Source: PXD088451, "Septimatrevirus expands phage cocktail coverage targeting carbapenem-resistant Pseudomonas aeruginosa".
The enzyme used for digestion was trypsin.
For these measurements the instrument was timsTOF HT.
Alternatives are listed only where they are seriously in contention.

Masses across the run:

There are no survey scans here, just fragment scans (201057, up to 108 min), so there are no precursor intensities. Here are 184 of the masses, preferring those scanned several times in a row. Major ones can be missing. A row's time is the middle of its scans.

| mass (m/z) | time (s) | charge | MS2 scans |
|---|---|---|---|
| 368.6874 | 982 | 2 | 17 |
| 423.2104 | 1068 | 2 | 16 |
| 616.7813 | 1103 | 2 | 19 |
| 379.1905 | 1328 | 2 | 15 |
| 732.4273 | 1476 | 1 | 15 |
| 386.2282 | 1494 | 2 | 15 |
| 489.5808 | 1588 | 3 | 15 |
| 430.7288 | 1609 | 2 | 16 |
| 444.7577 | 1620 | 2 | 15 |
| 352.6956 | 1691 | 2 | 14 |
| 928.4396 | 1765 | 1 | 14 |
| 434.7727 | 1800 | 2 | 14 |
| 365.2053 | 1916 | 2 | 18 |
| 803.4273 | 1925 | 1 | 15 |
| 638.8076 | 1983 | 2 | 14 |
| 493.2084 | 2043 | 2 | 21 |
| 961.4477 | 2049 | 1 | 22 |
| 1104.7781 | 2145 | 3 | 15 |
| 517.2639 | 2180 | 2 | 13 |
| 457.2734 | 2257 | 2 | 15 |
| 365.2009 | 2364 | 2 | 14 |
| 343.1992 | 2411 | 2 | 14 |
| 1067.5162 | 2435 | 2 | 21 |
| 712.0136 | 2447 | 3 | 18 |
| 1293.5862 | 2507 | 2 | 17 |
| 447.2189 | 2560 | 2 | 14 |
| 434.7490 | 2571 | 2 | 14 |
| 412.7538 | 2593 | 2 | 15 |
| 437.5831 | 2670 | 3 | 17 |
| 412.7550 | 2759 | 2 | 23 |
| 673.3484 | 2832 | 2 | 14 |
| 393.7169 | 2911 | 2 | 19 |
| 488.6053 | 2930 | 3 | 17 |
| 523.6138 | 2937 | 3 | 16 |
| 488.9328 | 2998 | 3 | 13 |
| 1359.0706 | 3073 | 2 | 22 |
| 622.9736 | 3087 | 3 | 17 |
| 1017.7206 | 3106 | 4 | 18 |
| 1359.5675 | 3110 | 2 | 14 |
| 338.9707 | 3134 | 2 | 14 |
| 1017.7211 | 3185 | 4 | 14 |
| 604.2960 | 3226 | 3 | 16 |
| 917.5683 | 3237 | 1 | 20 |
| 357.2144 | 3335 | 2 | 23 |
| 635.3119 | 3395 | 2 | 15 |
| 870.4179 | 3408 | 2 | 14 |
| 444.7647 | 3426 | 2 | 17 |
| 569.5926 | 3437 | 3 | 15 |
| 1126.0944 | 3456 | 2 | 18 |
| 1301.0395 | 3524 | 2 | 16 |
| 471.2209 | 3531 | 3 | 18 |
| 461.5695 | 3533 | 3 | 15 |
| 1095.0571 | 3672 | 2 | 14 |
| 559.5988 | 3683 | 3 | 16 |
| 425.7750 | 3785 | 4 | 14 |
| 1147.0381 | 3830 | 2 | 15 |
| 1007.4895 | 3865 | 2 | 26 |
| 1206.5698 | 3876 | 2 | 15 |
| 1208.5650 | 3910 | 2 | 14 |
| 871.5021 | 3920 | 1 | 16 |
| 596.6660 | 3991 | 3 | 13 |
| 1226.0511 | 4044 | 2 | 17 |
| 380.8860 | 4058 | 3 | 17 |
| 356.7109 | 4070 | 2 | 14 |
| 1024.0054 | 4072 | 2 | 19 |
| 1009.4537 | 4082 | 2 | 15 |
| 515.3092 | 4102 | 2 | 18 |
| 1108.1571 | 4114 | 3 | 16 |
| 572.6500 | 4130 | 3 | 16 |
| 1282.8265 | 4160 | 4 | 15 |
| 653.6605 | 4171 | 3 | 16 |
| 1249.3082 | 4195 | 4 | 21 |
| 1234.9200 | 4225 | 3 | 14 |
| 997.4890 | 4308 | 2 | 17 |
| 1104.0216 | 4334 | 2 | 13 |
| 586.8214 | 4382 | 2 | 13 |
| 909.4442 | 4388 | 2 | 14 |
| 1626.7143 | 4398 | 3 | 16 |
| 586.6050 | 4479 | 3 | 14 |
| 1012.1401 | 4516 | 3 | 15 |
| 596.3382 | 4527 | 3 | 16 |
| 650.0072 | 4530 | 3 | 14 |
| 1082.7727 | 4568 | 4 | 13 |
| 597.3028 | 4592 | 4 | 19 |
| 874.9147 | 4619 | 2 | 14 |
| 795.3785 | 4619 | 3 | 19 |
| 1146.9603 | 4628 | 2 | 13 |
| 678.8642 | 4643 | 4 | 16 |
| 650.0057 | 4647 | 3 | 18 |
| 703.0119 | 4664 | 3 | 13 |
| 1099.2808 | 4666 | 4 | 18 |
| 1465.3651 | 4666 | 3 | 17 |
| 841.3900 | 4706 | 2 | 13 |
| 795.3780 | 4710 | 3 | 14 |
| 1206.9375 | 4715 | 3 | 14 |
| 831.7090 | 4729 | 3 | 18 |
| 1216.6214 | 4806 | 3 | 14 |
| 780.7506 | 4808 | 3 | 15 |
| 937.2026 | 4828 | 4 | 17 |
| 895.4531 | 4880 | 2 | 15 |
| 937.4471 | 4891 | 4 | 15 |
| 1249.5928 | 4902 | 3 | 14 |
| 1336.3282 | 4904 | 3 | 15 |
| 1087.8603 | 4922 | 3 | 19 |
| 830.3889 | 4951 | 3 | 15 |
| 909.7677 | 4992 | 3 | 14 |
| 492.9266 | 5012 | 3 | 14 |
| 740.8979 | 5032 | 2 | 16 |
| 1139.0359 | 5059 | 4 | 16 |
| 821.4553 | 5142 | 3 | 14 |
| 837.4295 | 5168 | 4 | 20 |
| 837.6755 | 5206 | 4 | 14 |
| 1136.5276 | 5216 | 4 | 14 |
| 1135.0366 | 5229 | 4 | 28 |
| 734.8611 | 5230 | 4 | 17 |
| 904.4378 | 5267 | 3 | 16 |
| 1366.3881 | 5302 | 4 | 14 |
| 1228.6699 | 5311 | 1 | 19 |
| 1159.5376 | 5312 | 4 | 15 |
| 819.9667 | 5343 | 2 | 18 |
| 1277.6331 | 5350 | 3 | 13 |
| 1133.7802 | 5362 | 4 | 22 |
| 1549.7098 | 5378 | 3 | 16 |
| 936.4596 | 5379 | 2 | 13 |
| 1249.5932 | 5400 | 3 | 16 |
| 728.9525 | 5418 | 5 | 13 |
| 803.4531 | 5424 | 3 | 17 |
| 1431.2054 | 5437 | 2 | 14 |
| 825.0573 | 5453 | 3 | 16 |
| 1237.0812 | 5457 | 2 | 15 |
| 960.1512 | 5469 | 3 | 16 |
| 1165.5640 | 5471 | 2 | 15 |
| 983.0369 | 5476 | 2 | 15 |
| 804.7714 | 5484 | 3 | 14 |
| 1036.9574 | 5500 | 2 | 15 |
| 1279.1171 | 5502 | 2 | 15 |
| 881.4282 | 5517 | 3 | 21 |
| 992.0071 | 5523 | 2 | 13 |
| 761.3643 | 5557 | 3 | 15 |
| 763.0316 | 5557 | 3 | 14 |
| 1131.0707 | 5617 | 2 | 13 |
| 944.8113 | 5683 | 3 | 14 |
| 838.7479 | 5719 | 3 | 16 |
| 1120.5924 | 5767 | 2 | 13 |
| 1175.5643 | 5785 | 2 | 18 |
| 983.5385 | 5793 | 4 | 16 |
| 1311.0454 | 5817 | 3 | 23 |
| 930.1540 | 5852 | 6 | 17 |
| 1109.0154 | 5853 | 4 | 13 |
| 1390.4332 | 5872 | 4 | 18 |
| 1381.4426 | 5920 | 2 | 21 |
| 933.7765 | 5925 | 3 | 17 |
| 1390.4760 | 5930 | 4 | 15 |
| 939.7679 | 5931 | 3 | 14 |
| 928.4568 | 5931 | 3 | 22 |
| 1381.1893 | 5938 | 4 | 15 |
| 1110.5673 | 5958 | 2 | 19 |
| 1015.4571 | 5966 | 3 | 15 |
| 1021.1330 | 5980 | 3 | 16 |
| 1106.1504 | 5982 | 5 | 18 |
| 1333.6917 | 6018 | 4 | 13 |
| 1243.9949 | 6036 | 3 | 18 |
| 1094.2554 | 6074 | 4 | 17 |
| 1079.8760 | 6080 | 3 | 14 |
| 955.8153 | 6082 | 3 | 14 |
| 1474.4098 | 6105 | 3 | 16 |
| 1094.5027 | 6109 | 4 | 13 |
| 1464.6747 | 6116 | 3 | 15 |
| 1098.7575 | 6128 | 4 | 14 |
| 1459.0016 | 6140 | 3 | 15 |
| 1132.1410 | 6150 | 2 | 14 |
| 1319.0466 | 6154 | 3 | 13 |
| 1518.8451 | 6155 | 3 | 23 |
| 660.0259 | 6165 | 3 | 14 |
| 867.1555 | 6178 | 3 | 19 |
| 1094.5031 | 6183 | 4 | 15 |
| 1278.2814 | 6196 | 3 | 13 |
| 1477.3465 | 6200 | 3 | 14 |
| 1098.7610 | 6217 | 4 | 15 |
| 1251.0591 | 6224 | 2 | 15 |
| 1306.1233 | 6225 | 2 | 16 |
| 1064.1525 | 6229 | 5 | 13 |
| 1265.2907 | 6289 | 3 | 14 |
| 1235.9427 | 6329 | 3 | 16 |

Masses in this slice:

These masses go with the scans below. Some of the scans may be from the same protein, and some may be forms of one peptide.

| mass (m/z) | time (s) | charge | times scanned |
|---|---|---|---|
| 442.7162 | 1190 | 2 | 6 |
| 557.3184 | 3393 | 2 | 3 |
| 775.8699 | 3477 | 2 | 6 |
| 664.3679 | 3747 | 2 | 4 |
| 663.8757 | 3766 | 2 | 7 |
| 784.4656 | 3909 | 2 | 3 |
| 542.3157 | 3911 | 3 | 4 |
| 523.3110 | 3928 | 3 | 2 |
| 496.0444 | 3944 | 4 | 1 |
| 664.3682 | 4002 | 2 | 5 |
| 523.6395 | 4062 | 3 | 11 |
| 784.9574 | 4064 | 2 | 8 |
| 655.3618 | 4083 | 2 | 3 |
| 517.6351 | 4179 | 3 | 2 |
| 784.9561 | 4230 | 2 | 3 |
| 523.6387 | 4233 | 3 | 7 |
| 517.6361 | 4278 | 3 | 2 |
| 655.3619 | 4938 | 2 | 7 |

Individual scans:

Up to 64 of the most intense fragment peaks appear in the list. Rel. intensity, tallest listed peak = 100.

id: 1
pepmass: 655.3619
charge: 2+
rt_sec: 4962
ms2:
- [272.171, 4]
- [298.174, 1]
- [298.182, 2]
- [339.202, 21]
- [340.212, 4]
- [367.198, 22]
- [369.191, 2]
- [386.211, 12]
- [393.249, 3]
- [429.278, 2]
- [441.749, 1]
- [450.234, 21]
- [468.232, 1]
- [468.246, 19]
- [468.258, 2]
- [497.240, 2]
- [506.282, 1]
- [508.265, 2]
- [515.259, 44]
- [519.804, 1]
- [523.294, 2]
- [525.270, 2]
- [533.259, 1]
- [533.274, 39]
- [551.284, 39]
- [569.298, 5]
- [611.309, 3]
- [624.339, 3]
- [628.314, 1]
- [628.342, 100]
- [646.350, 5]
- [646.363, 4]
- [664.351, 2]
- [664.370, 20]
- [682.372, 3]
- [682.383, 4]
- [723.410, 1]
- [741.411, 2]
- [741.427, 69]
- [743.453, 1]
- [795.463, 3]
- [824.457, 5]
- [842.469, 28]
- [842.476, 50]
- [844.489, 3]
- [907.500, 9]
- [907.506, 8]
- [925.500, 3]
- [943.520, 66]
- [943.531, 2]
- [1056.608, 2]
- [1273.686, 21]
Top candidate: VN(-17.03)GITTLIENPR
Confidence: 70%
Alternatives: none of these (prob. 30%)
From: Uncharacterized protein (A0A6M4B9T0, Pseudomonas phage Epa15), if the peptide is right
Fragment assignments: 272.171 y2 | 339.202 a4 | 367.198 b4 | 369.191 y3-NH3 | 386.211 y3 | 450.234 b5-H2O | 468.246 b5 | 515.259 y4 | 519.804 y9-H2O 2+ | 551.284 b6-H2O | 569.298 b6 | 611.309 y5-NH3 | 628.342 y5 | 646.350 p-H2O 2+ | 664.370 b7-H2O | 682.372 b7 | 723.410 y6-H2O | 741.427 y6 | 795.463 b8 | 824.457 y7-H2O | 842.476 y7 | 925.500 y8-H2O | 943.520 y8 | 1056.608 y9

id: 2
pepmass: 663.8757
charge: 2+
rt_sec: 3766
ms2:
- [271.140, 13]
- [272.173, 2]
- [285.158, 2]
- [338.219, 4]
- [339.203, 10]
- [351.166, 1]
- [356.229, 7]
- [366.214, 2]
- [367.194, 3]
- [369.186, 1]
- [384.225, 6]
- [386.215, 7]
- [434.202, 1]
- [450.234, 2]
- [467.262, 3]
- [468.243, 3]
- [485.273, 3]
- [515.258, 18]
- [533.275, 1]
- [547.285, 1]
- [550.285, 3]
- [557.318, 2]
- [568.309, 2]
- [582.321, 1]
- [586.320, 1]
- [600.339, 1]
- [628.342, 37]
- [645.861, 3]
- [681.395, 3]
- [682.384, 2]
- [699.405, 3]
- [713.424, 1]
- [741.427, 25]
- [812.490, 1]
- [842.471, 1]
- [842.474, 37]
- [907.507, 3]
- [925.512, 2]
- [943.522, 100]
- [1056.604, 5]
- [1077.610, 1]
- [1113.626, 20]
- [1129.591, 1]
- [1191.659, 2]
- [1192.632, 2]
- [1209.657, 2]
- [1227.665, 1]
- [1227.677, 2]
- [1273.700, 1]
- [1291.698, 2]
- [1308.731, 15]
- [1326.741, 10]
Top candidate: VNGITTLIENPR
Confidence: 99%
From: Uncharacterized protein (A0A6M4B9T0, Pseudomonas phage Epa15)
Fragment assignments: 271.140 b3 | 272.173 y2 | 285.158 internal-NGI | 356.229 a4 | 366.214 b4-H2O | 367.194 b4-NH3 | 369.186 y3-NH3 | 384.225 b4 | 386.215 y3 | 467.262 b5-H2O | 468.243 b5-NH3 | 485.273 b5 | 515.258 y4 | 557.318 y10 2+ | 568.309 b6-H2O | 586.320 b6 | 628.342 y5 | 681.395 b7-H2O | 682.384 b7-NH3 | 699.405 b7 | 741.427 y6 | 812.490 b8 | 842.474 y7 | 925.512 y8-H2O | 943.522 y8 | 1056.604 y9 | 1113.626 y10 | 1209.657 y11-H2O | 1227.665 y11 | 1326.741 p

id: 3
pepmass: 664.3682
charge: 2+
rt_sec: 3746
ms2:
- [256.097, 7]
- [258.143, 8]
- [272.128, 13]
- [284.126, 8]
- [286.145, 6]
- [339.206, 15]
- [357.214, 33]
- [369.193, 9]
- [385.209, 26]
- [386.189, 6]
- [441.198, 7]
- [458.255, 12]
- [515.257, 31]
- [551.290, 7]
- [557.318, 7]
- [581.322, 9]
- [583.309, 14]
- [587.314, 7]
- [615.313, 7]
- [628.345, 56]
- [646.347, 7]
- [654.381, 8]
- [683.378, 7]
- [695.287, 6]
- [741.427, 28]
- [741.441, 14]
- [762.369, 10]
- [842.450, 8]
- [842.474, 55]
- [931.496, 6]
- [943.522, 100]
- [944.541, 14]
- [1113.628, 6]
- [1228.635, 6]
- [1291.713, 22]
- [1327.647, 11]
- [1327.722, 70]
Relative to scan 2, this peptide measures about 0.98 Da heavier. Shared peaks include scan 2's y4, y5, y6, y7, y8, y10 and y10 2+. Moved by the same mass: scan 2's b3 to 272.128, b4 to 385.209.
Top candidate: VN(+0.98)GITTLIENPR
Confidence: 98%
From: Uncharacterized protein (A0A6M4B9T0, Pseudomonas phage Epa15)
Fragment assignments: 272.128 b3 | 357.214 a4 | 385.209 b4 | 515.257 y4 | 557.318 y10 2+ | 628.345 y5 | 741.427 y6 | 842.474 y7 | 943.522 y8 | 1113.628 y10 | 1327.722 p

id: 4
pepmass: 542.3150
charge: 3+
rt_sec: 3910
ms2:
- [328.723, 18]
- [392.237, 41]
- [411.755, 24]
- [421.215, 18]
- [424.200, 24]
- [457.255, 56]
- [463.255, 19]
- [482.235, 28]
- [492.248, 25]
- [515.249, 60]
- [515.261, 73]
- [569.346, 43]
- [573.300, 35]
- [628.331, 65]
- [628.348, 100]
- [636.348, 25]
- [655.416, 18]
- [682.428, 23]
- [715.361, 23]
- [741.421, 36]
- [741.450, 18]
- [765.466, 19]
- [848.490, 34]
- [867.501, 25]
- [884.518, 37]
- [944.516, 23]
Top candidate: IK(+57.02)VNGITTLIENPR
Confidence: 25%
Alternatives: (+57.02)-IKVNGITTLIENPR (prob. 15%); none of these (prob. 60%)
From: Uncharacterized protein (A0A6M4B9T0, Pseudomonas phage Epa15), if the peptide is right
Fragment assignments for the first candidate: 392.237 b7 2+ | 463.255 y8-H2O 2+ | 515.261 y4 | 569.346 b5 | 628.348 y5 | 682.428 b6 | 741.421 y6 | 765.466 b7-H2O | 867.501 b8-NH3 | 884.518 b8

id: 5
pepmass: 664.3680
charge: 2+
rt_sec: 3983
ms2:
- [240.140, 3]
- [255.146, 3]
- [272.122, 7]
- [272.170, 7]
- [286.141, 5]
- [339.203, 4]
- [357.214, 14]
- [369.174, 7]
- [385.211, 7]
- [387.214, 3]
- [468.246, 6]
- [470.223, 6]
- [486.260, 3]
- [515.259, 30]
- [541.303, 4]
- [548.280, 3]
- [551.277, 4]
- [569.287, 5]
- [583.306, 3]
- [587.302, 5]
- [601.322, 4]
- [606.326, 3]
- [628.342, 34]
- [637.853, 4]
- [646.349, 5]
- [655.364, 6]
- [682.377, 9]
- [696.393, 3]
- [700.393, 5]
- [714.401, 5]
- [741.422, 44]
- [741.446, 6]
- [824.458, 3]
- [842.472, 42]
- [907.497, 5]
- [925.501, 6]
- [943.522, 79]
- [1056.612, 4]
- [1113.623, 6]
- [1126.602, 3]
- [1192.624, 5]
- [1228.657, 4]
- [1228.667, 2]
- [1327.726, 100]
Same precursor as scan 3, but 4 min later. The peaks in common include scan 3's b3, b4, y4, y5, y6, y7, y8 and y10.
Top candidate: VN(+0.98)GITTLIENPR
Confidence: 99%
From: Uncharacterized protein (A0A6M4B9T0, Pseudomonas phage Epa15)
Fragment assignments: 255.146 y2-NH3 | 272.122 b3 | 272.170 y2 | 286.141 internal-N(+0.98)GI | 357.214 a4 | 385.211 b4 | 468.246 b5-H2O | 486.260 b5 | 515.259 y4 | 569.287 b6-H2O | 587.302 b6 | 606.326 y11-NH3 2+ | 628.342 y5 | 655.364 p-H2O 2+ | 682.377 b7-H2O | 700.393 b7 | 741.422 y6 | 824.458 y7-H2O | 842.472 y7 | 925.501 b9-NH3 | 943.522 y8 | 1056.612 y9 | 1113.623 y10 | 1228.657 y11 | 1327.726 p

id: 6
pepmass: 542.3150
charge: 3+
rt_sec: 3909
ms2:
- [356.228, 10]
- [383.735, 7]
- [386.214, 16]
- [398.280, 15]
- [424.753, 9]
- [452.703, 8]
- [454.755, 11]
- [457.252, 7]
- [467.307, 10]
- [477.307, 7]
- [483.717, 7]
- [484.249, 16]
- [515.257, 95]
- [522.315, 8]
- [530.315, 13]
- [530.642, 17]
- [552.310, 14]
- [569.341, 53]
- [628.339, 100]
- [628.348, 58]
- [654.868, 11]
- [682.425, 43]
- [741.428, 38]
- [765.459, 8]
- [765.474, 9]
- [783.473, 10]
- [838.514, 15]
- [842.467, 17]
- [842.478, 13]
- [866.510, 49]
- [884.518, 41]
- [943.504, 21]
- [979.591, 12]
Top candidate: (+57.02)-IKVNGITTLIENPR
Confidence: 40%
Alternatives: IK(+57.02)VNGITTLIENPR (prob. 30%); none of these (prob. 30%)
From: Uncharacterized protein (A0A6M4B9T0, Pseudomonas phage Epa15), if the peptide is right
Fragment assignments for the first candidate: 386.214 y3 | 398.280 b3 | 515.257 y4 | 552.310 b5-NH3 | 569.341 b5 | 628.339 y5 | 654.868 y12-H2O 2+ | 682.425 b6 | 741.428 y6 | 765.459 b7-H2O | 783.473 b7 | 842.478 y7 | 866.510 b8-H2O | 884.518 b8 | 943.504 y8 | 979.591 b9-H2O

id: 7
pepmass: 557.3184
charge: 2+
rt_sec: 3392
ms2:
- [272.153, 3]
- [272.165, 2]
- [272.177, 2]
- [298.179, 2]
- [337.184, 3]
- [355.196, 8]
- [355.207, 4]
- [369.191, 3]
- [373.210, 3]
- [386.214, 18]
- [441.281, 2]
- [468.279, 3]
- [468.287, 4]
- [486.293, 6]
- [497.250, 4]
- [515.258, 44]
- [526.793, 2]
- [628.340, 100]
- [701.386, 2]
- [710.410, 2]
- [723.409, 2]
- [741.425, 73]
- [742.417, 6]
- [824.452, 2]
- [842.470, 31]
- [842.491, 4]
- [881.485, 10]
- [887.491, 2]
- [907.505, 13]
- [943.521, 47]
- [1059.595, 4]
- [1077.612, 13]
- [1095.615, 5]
Compared with scan 2, this peptide measures about 213.11 Da lighter. Shared peaks include scan 2's y3, y4, y5, y6 and y8. Moved by the same mass: scan 2's b5 to 272.165 (b3 here), b6 to 373.210 (b4 here), b7 to 486.293 (b5 here).
Top candidate: GITTLIENPR
Confidence: 99%
From: Uncharacterized protein (A0A6M4B9T0, Pseudomonas phage Epa15)
Fragment assignments: 272.165 b3 | 355.196 b4-H2O | 369.191 y3-NH3 | 373.210 b4 | 386.214 y3 | 468.279 b5-H2O | 486.293 b5 | 497.250 y4-H2O | 515.258 y4 | 628.340 y5 | 710.410 b7-H2O | 723.409 y6-H2O | 741.425 y6 | 824.452 b8-H2O | 842.470 b8 | 943.521 y8

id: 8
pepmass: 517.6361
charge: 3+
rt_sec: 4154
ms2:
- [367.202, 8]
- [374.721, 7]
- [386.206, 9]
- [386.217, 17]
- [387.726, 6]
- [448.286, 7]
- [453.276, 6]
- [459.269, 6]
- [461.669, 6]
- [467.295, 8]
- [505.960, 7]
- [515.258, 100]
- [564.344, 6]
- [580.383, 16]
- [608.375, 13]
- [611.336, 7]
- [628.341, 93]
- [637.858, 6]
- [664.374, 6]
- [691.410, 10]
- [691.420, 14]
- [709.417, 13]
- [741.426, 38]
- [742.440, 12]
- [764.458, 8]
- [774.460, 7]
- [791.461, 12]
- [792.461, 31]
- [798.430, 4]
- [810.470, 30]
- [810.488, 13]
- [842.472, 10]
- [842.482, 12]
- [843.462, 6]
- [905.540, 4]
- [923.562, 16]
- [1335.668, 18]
Top candidate: IKVN(-17.03)GITTLIENPR
Confidence: 35%
Alternatives: none of these (prob. 65%)
From: Uncharacterized protein (A0A6M4B9T0, Pseudomonas phage Epa15), if the peptide is right
Fragment assignments: 386.217 y3 | 453.276 b9-H2O 2+ | 515.258 y4 | 580.383 a6 | 608.375 b6 | 628.341 y5 | 691.410 b7-H2O | 709.417 b7 | 741.426 y6 | 792.461 b8-H2O | 810.470 b8 | 842.472 y7 | 905.540 b9-H2O | 923.562 b9

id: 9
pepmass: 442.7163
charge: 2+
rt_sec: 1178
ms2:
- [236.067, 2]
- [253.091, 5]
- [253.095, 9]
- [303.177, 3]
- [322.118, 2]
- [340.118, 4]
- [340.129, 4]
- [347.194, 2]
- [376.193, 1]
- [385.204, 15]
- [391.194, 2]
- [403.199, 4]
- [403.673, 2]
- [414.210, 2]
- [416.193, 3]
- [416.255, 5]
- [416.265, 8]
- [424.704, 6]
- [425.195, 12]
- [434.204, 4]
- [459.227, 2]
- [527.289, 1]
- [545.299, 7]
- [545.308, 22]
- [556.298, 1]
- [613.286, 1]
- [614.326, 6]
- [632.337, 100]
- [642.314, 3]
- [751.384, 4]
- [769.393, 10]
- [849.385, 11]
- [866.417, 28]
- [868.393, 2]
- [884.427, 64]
Top candidate: DHSELQR
Confidence: 99%
From: Uncharacterized protein (A0A6M4B9T0, Pseudomonas phage Epa15)
Fragment assignments: 253.091 b2 | 303.177 y2 | 322.118 b3-H2O | 340.129 b3 | 376.193 y6-H2O 2+ | 385.204 y6 2+ | 416.265 y3 | 434.204 p-NH3 2+ | 527.289 y4-H2O | 545.308 y4 | 614.326 y5-H2O | 632.337 y5 | 751.384 y6-H2O | 769.393 y6 | 884.427 p

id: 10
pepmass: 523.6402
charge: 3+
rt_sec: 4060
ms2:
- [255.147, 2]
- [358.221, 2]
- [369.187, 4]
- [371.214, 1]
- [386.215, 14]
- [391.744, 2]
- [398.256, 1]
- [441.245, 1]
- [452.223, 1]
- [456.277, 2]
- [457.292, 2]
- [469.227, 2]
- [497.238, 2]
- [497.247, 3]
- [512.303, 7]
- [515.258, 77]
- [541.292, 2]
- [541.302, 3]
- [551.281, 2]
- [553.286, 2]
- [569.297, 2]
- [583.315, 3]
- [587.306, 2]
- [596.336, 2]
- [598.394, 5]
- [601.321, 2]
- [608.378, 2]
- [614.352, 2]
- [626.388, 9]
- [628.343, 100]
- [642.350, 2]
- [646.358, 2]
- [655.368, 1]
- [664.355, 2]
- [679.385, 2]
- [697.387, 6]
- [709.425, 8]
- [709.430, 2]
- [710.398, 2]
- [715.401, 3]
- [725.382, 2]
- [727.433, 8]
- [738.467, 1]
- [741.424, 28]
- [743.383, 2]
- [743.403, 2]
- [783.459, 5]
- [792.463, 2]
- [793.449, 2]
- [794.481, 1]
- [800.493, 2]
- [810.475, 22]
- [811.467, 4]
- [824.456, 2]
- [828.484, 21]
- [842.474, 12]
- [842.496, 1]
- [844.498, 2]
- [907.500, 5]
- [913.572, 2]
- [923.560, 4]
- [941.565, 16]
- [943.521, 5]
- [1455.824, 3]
Relative to scan 3, this peptide measures about 241.18 Da heavier. The peaks in common include that scan's y4, y5, y6, y7 and y8. Moved by the same mass: that scan's b4 to 626.388 (b6 here).
Top candidate: IKVN(+0.98)GITTLIENPR
Confidence: 95%
From: Uncharacterized protein (A0A6M4B9T0, Pseudomonas phage Epa15)
Fragment assignments: 255.147 y2-NH3 | 369.187 y3-NH3 | 371.214 y6 2+ | 386.215 y3 | 456.277 b4 | 497.247 y4-H2O | 515.258 y4 | 598.394 a6 | 608.378 b6-H2O | 626.388 b6 | 628.343 y5 | 655.368 y12-H2O 2+ | 664.355 y12 2+ | 709.425 b7-H2O | 710.398 b7-NH3 | 727.433 b7 | 741.424 y6 | 800.493 a8 | 810.475 b8-H2O | 811.467 b8-NH3 | 824.456 y7-H2O | 828.484 b8 | 842.474 y7 | 913.572 a9 | 923.560 b9-H2O | 941.565 b9 | 943.521 y8 | 1455.824 y13

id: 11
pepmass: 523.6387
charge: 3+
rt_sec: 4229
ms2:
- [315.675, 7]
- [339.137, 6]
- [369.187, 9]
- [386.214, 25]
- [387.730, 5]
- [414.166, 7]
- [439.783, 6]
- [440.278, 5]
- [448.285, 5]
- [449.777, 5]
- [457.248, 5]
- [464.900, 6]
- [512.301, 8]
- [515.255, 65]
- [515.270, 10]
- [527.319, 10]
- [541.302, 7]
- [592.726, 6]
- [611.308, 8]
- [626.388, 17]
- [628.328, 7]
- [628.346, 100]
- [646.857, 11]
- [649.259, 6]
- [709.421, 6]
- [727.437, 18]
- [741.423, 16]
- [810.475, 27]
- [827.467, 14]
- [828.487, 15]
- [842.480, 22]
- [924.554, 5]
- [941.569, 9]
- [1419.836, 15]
Same precursor as scan 10, but 3 min later. The peaks in common include scan 10's b7, b8, b9, y3, y4, y5, y6 and y7.
Top candidate: IKVN(+0.98)GITTLIENPR
Confidence: 85%
Alternatives: none of these (prob. 15%)
From: Uncharacterized protein (A0A6M4B9T0, Pseudomonas phage Epa15)
Fragment assignments: 369.187 y3-NH3 | 386.214 y3 | 515.255 y4 | 611.308 y5-NH3 | 626.388 b6 | 628.346 y5 | 709.421 b7-H2O | 727.437 b7 | 741.423 y6 | 810.475 b8-H2O | 828.487 b8 | 842.480 y7 | 924.554 b9-NH3 | 941.569 b9

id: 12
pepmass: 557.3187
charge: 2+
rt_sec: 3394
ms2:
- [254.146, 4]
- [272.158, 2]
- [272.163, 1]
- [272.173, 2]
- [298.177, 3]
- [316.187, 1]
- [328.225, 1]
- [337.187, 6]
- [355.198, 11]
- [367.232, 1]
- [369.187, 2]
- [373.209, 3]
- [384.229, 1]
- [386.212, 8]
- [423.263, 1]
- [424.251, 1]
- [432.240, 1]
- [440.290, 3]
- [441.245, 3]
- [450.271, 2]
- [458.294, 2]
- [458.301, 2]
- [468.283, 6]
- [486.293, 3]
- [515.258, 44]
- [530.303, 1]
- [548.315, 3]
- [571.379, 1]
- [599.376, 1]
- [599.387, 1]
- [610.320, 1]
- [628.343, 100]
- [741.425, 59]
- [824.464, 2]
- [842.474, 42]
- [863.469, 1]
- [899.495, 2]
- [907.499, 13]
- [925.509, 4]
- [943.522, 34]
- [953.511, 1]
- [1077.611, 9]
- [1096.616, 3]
Same precursor as scan 7 and at about the same time. The peaks in common include scan 7's b3, b4, b5, y3, y4, y5, y6 and y8.
Top candidate: GITTLIENPR
Confidence: 99%
From: Uncharacterized protein (A0A6M4B9T0, Pseudomonas phage Epa15)
Fragment assignments: 272.163 b3 | 272.173 y2 | 298.177 internal-ITT-H2O | 316.187 internal-ITT | 328.225 internal-TLI | 355.198 b4-H2O | 369.187 y3-NH3 | 373.209 b4 | 386.212 y3 | 458.294 a5 | 468.283 b5-H2O | 486.293 b5 | 515.258 y4 | 548.315 p-H2O 2+ | 571.379 a6 | 599.376 b6 | 628.343 y5 | 741.425 y6 | 925.509 y8-H2O | 943.522 y8

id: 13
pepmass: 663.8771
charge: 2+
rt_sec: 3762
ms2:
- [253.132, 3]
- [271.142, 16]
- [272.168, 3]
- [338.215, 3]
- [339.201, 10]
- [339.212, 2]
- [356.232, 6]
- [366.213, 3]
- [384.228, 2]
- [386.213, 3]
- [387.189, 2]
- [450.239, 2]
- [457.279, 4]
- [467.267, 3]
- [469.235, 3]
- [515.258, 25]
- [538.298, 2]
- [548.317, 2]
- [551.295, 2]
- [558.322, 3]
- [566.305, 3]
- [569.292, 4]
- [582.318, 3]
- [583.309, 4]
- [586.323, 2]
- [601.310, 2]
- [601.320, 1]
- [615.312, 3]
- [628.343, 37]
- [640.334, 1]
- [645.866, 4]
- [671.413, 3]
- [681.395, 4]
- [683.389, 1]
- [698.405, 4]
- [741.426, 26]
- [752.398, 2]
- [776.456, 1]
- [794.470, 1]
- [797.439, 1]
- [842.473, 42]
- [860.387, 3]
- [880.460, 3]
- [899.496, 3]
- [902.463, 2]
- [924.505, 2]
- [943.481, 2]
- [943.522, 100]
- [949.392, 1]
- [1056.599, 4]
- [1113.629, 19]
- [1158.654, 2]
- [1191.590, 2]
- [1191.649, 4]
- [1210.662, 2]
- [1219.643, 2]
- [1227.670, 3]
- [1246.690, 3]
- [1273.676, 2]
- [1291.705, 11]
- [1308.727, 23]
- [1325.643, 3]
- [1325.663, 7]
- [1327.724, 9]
Same precursor as scan 2 and at about the same time. Recurring here: that scan's y4, y5, y6, y7, y8, y9, y10 and y11.
Top candidate: VNGITTLIENPR
Confidence: 99%
From: Uncharacterized protein (A0A6M4B9T0, Pseudomonas phage Epa15)
Fragment assignments: 253.132 b3-H2O | 271.142 b3 | 356.232 a4 | 366.213 b4-H2O | 384.228 b4 | 386.213 y3 | 467.267 b5-H2O | 515.258 y4 | 548.317 y10-H2O 2+ | 558.322 a6 | 569.292 b6-NH3 | 586.323 b6 | 628.343 y5 | 681.395 b7-H2O | 741.426 y6 | 842.473 y7 | 924.505 b9-NH3 | 943.522 y8 | 1056.599 y9 | 1113.629 y10 | 1227.670 y11

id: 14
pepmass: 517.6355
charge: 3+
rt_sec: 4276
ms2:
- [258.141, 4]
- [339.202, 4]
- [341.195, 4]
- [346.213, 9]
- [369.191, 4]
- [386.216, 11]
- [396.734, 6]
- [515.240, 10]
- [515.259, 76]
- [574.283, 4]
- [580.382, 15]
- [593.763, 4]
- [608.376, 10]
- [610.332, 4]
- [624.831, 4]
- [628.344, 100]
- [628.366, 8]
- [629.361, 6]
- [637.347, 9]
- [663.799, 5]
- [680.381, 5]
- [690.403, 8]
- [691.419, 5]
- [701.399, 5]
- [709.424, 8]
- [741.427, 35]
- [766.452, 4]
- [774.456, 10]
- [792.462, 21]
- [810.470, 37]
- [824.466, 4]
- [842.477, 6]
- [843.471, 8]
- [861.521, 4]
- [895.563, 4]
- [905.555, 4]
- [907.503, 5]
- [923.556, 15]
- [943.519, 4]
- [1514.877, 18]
Top candidate: IKVN(-17.03)GITTLIENPR
Confidence: 35%
Alternatives: none of these (prob. 65%)
From: Uncharacterized protein (A0A6M4B9T0, Pseudomonas phage Epa15), if the peptide is right
Fragment assignments: 346.213 b7-H2O 2+ | 369.191 y3-NH3 | 386.216 y3 | 396.734 b8-H2O 2+ | 515.259 y4 | 580.382 a6 | 608.376 b6 | 610.332 y5-H2O | 628.344 y5 | 680.381 b13-NH3 2+ | 691.419 b7-H2O | 709.424 b7 | 741.427 y6 | 792.462 b8-H2O | 810.470 b8 | 824.466 y7-H2O | 842.477 y7 | 895.563 a9 | 905.555 b9-H2O | 923.556 b9 | 943.519 y8

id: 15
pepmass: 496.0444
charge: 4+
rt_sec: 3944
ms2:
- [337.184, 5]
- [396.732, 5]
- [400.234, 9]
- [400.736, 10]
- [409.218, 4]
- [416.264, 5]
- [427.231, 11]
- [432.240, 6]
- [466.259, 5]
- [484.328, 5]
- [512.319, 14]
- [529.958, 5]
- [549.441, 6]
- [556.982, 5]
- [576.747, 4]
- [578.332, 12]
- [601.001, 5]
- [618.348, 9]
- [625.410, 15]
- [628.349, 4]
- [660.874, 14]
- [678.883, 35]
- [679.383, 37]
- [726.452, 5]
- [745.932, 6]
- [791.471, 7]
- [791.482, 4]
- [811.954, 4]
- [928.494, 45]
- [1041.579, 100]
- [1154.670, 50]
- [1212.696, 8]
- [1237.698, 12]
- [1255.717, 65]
Top candidate: IKVNGITTLIENPRGSIR
Confidence: 90%
From: Uncharacterized protein (A0A6M4B9T0, Pseudomonas phage Epa15)
Fragment assignments: 400.234 y7 2+ | 512.319 b5 | 625.410 b6 | 628.349 y11 2+ | 678.883 y12 2+ | 679.383 y12 2+ isotope | 726.452 b7 | 811.954 y15-H2O 2+ | 928.494 y8 | 1041.579 y9 | 1154.670 y10 | 1237.698 y11-H2O | 1255.717 y11

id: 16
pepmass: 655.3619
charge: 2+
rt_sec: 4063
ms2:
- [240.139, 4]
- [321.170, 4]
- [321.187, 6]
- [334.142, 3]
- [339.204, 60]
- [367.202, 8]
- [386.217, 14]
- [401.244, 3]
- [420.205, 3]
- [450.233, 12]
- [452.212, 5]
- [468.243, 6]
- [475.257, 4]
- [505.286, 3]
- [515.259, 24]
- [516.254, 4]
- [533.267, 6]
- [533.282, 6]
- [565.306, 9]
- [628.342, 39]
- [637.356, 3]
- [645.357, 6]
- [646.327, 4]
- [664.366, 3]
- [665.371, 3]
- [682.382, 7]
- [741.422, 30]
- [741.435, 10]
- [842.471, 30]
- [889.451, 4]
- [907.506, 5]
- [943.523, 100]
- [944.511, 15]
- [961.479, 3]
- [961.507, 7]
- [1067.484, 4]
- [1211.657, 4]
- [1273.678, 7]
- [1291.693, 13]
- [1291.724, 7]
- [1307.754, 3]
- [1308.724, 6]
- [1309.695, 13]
Relative to scan 2, this peptide measures about 17.03 Da lighter. Shared peaks include scan 2's y3, y4, y5, y6, y7 and y8. Moved by the same mass: that scan's b4 to 367.202, b5 to 468.243, b7 to 682.382.
Top candidate: VN(-17.03)GITTLIENPR
Confidence: 70%
Alternatives: none of these (prob. 30%)
From: Uncharacterized protein (A0A6M4B9T0, Pseudomonas phage Epa15), if the peptide is right
Fragment assignments: 339.204 a4 | 367.202 b4 | 386.217 y3 | 450.233 b5-H2O | 468.243 b5 | 515.259 y4 | 628.342 y5 | 664.366 b7-H2O | 682.382 b7 | 741.422 y6 | 842.471 y7 | 943.523 y8

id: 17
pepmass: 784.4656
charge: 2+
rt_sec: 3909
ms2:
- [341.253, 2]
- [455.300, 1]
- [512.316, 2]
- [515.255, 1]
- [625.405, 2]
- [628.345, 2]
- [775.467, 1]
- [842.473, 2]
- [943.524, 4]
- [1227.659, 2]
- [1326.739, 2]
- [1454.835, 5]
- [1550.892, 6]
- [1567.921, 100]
Relative to scan 11, this peptide measures about 0.98 Da lighter. Shared peaks include scan 11's y4, y5 and y7. Moved by the same mass: scan 11's b6 to 625.405.
Top candidate: IKVNGITTLIENPR
Confidence: 99%
From: Uncharacterized protein (A0A6M4B9T0, Pseudomonas phage Epa15)
Fragment assignments: 341.253 b3 | 455.300 b4 | 512.316 b5 | 515.255 y4 | 625.405 b6 | 628.345 y5 | 775.467 p-H2O 2+ | 842.473 y7 | 943.524 y8 | 1227.659 y11 | 1326.739 y12 | 1454.835 y13 | 1567.921 p

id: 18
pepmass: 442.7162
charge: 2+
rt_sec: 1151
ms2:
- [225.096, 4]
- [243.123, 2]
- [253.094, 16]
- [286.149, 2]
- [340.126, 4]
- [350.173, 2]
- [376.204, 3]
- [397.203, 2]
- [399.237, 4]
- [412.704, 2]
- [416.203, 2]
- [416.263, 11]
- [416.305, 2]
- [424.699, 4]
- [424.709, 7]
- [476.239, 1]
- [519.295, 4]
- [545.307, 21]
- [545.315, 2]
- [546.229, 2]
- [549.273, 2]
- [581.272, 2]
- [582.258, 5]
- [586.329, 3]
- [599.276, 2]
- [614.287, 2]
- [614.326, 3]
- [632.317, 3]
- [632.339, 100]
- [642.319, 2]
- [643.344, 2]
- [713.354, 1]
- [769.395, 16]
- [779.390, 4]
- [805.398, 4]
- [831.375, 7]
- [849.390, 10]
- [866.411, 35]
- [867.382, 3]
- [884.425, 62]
The same precursor as scan 9 and at about the same time. Shared peaks include that scan's b2, b3, y3, y4, y5 and y6.
Top candidate: DHSELQR
Confidence: 99%
From: Uncharacterized protein (A0A6M4B9T0, Pseudomonas phage Epa15)
Fragment assignments: 225.096 a2 | 253.094 b2 | 286.149 y2-NH3 | 340.126 b3 | 399.237 y3-NH3 | 416.263 y3 | 545.307 y4 | 582.258 b5 | 614.326 y5-H2O | 632.339 y5 | 769.395 y6 | 884.425 p

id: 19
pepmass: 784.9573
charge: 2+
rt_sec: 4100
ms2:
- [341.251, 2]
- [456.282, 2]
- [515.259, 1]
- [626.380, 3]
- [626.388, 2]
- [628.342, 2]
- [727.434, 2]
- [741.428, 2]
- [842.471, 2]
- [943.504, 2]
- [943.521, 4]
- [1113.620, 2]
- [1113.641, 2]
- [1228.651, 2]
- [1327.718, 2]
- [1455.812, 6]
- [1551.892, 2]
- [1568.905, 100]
The same neutral mass as scan 10, at another charge. Recurring here: scan 10's b6, b7, y4, y5, y6, y7, y8 and y13.
Top candidate: IKVN(+0.98)GITTLIENPR
Confidence: 99%
From: Uncharacterized protein (A0A6M4B9T0, Pseudomonas phage Epa15)
Fragment assignments: 341.251 b3 | 456.282 b4 | 515.259 y4 | 626.388 b6 | 628.342 y5 | 727.434 b7 | 741.428 y6 | 842.471 y7 | 943.521 y8 | 1113.620 y10 | 1228.651 y11 | 1327.718 y12 | 1455.812 y13 | 1568.905 p

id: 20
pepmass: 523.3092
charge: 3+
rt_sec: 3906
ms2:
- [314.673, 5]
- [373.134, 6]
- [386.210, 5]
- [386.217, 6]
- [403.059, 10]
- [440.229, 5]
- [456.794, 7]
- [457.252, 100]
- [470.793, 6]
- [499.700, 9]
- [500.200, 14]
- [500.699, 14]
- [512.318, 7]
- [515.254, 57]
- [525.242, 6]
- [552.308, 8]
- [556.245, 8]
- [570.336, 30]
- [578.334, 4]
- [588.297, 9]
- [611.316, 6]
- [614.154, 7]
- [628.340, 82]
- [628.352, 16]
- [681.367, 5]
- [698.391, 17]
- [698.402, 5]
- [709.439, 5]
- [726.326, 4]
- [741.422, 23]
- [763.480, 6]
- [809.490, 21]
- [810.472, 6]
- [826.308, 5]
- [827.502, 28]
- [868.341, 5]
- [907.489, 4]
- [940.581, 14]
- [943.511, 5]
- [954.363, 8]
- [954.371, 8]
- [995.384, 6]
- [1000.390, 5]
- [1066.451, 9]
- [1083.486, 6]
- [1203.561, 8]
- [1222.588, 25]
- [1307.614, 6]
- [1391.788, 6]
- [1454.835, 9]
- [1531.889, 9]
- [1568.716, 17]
The same neutral mass as scan 17, in a different charge state and at about the same time. The peaks in common include scan 17's b5, y4, y5, y8 and y13.
Top candidate: IKVNGITTLIENPR
Confidence: 99%
From: Uncharacterized protein (A0A6M4B9T0, Pseudomonas phage Epa15)
Fragment assignments: 314.673 y5 2+ | 386.217 y3 | 470.793 b9 2+ | 512.318 b5 | 515.254 y4 | 611.316 y5-NH3 | 628.340 y5 | 741.422 y6 | 809.490 b8-H2O | 810.472 b8-NH3 | 827.502 b8 | 940.581 b9 | 943.511 y8 | 1454.835 y13

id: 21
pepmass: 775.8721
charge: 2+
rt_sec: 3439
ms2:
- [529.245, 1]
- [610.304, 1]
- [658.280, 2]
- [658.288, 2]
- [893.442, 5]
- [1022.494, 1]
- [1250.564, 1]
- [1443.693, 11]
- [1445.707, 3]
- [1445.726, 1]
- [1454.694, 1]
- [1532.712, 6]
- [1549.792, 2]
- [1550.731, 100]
Top candidate: PGVSGMEPSVFSSNR
Confidence: 60%
Alternatives: none of these (prob. 40%)
From: Uncharacterized protein (A0A6M4B9T0, Pseudomonas phage Epa15), if the peptide is right
Fragment assignments: 529.245 b6 | 658.288 b7 | 893.442 y8 | 1022.494 y9 | 1550.731 p

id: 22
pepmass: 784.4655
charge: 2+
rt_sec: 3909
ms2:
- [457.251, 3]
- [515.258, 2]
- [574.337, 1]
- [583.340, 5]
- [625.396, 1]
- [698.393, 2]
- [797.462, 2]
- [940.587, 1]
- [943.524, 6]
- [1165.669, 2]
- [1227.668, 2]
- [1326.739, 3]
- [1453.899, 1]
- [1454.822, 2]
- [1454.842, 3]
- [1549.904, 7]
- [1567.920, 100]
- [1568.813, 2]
Same precursor as scan 17 and at about the same time. Recurring here: that scan's b6, y4, y8, y11, y12 and y13.
Top candidate: IKVNGITTLIENPR
Confidence: 90%
From: Uncharacterized protein (A0A6M4B9T0, Pseudomonas phage Epa15)
Fragment assignments: 515.258 y4 | 583.340 b11-NH3 2+ | 625.396 b6 | 940.587 b9 | 943.524 y8 | 1165.669 b11-NH3 | 1227.668 y11 | 1326.739 y12 | 1454.842 y13 | 1567.920 p

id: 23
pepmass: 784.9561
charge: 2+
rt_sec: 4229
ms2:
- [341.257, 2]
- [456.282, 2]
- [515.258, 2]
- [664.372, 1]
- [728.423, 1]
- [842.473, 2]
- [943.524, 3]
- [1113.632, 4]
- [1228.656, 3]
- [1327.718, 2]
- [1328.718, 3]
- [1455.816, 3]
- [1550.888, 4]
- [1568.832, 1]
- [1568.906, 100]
The same neutral mass as scan 10, in a different charge state, but 3 min later. Recurring here: that scan's b4, y4, y7, y8 and y13.
Top candidate: IKVN(+0.98)GITTLIENPR
Confidence: 99%
From: Uncharacterized protein (A0A6M4B9T0, Pseudomonas phage Epa15)
Fragment assignments: 341.257 b3 | 456.282 b4 | 515.258 y4 | 664.372 y12 2+ | 728.423 y13 2+ | 842.473 y7 | 943.524 y8 | 1113.632 y10 | 1228.656 y11 | 1327.718 y12 | 1455.816 y13 | 1568.906 p

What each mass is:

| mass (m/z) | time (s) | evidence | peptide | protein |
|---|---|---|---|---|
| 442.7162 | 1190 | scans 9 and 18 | DHSELQR | Uncharacterized protein (A0A6M4B9T0) |
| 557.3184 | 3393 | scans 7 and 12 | GITTLIENPR | Uncharacterized protein (A0A6M4B9T0) |
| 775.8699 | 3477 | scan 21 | PGVSGMEPSVFSSNR (uncertain) | Uncharacterized protein (A0A6M4B9T0), if the peptide is right |
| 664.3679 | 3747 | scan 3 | VN(+0.98)GITTLIENPR | Uncharacterized protein (A0A6M4B9T0) |
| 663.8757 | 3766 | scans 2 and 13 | VNGITTLIENPR | Uncharacterized protein (A0A6M4B9T0) |
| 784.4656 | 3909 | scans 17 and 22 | IKVNGITTLIENPR | Uncharacterized protein (A0A6M4B9T0) |
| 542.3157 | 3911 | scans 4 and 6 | (+57.02)-IKVNGITTLIENPR (only a guess) | Uncharacterized protein (A0A6M4B9T0), if the peptide is right |
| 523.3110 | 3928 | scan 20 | IKVNGITTLIENPR | Uncharacterized protein (A0A6M4B9T0) |
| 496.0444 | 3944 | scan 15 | IKVNGITTLIENPRGSIR | Uncharacterized protein (A0A6M4B9T0) |
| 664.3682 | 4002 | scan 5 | VN(+0.98)GITTLIENPR | Uncharacterized protein (A0A6M4B9T0) |
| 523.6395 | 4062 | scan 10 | IKVN(+0.98)GITTLIENPR | Uncharacterized protein (A0A6M4B9T0) |
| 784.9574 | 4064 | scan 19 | IKVN(+0.98)GITTLIENPR | Uncharacterized protein (A0A6M4B9T0) |
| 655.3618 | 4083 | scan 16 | VN(-17.03)GITTLIENPR (uncertain) | Uncharacterized protein (A0A6M4B9T0), if the peptide is right |
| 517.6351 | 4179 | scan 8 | IKVN(-17.03)GITTLIENPR (only a guess) | Uncharacterized protein (A0A6M4B9T0), if the peptide is right |
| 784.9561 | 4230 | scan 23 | IKVN(+0.98)GITTLIENPR | Uncharacterized protein (A0A6M4B9T0) |
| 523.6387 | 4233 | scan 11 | IKVN(+0.98)GITTLIENPR | Uncharacterized protein (A0A6M4B9T0) |
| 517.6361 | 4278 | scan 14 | IKVN(-17.03)GITTLIENPR (only a guess) | Uncharacterized protein (A0A6M4B9T0), if the peptide is right |
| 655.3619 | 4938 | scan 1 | VN(-17.03)GITTLIENPR (uncertain) | Uncharacterized protein (A0A6M4B9T0), if the peptide is right |

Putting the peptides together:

- Scans 2, 3, 5, 7, 9, 10, 11, 12, 13, 15, 17, 18, 19, 20, 22 and 23: 5 peptides of Uncharacterized protein (A0A6M4B9T0, Pseudomonas phage Epa15). These scans cover residues 630-654 of its 765 residues. Scans 1, 4, 6, 8, 14, 16 and 21 may belong here too.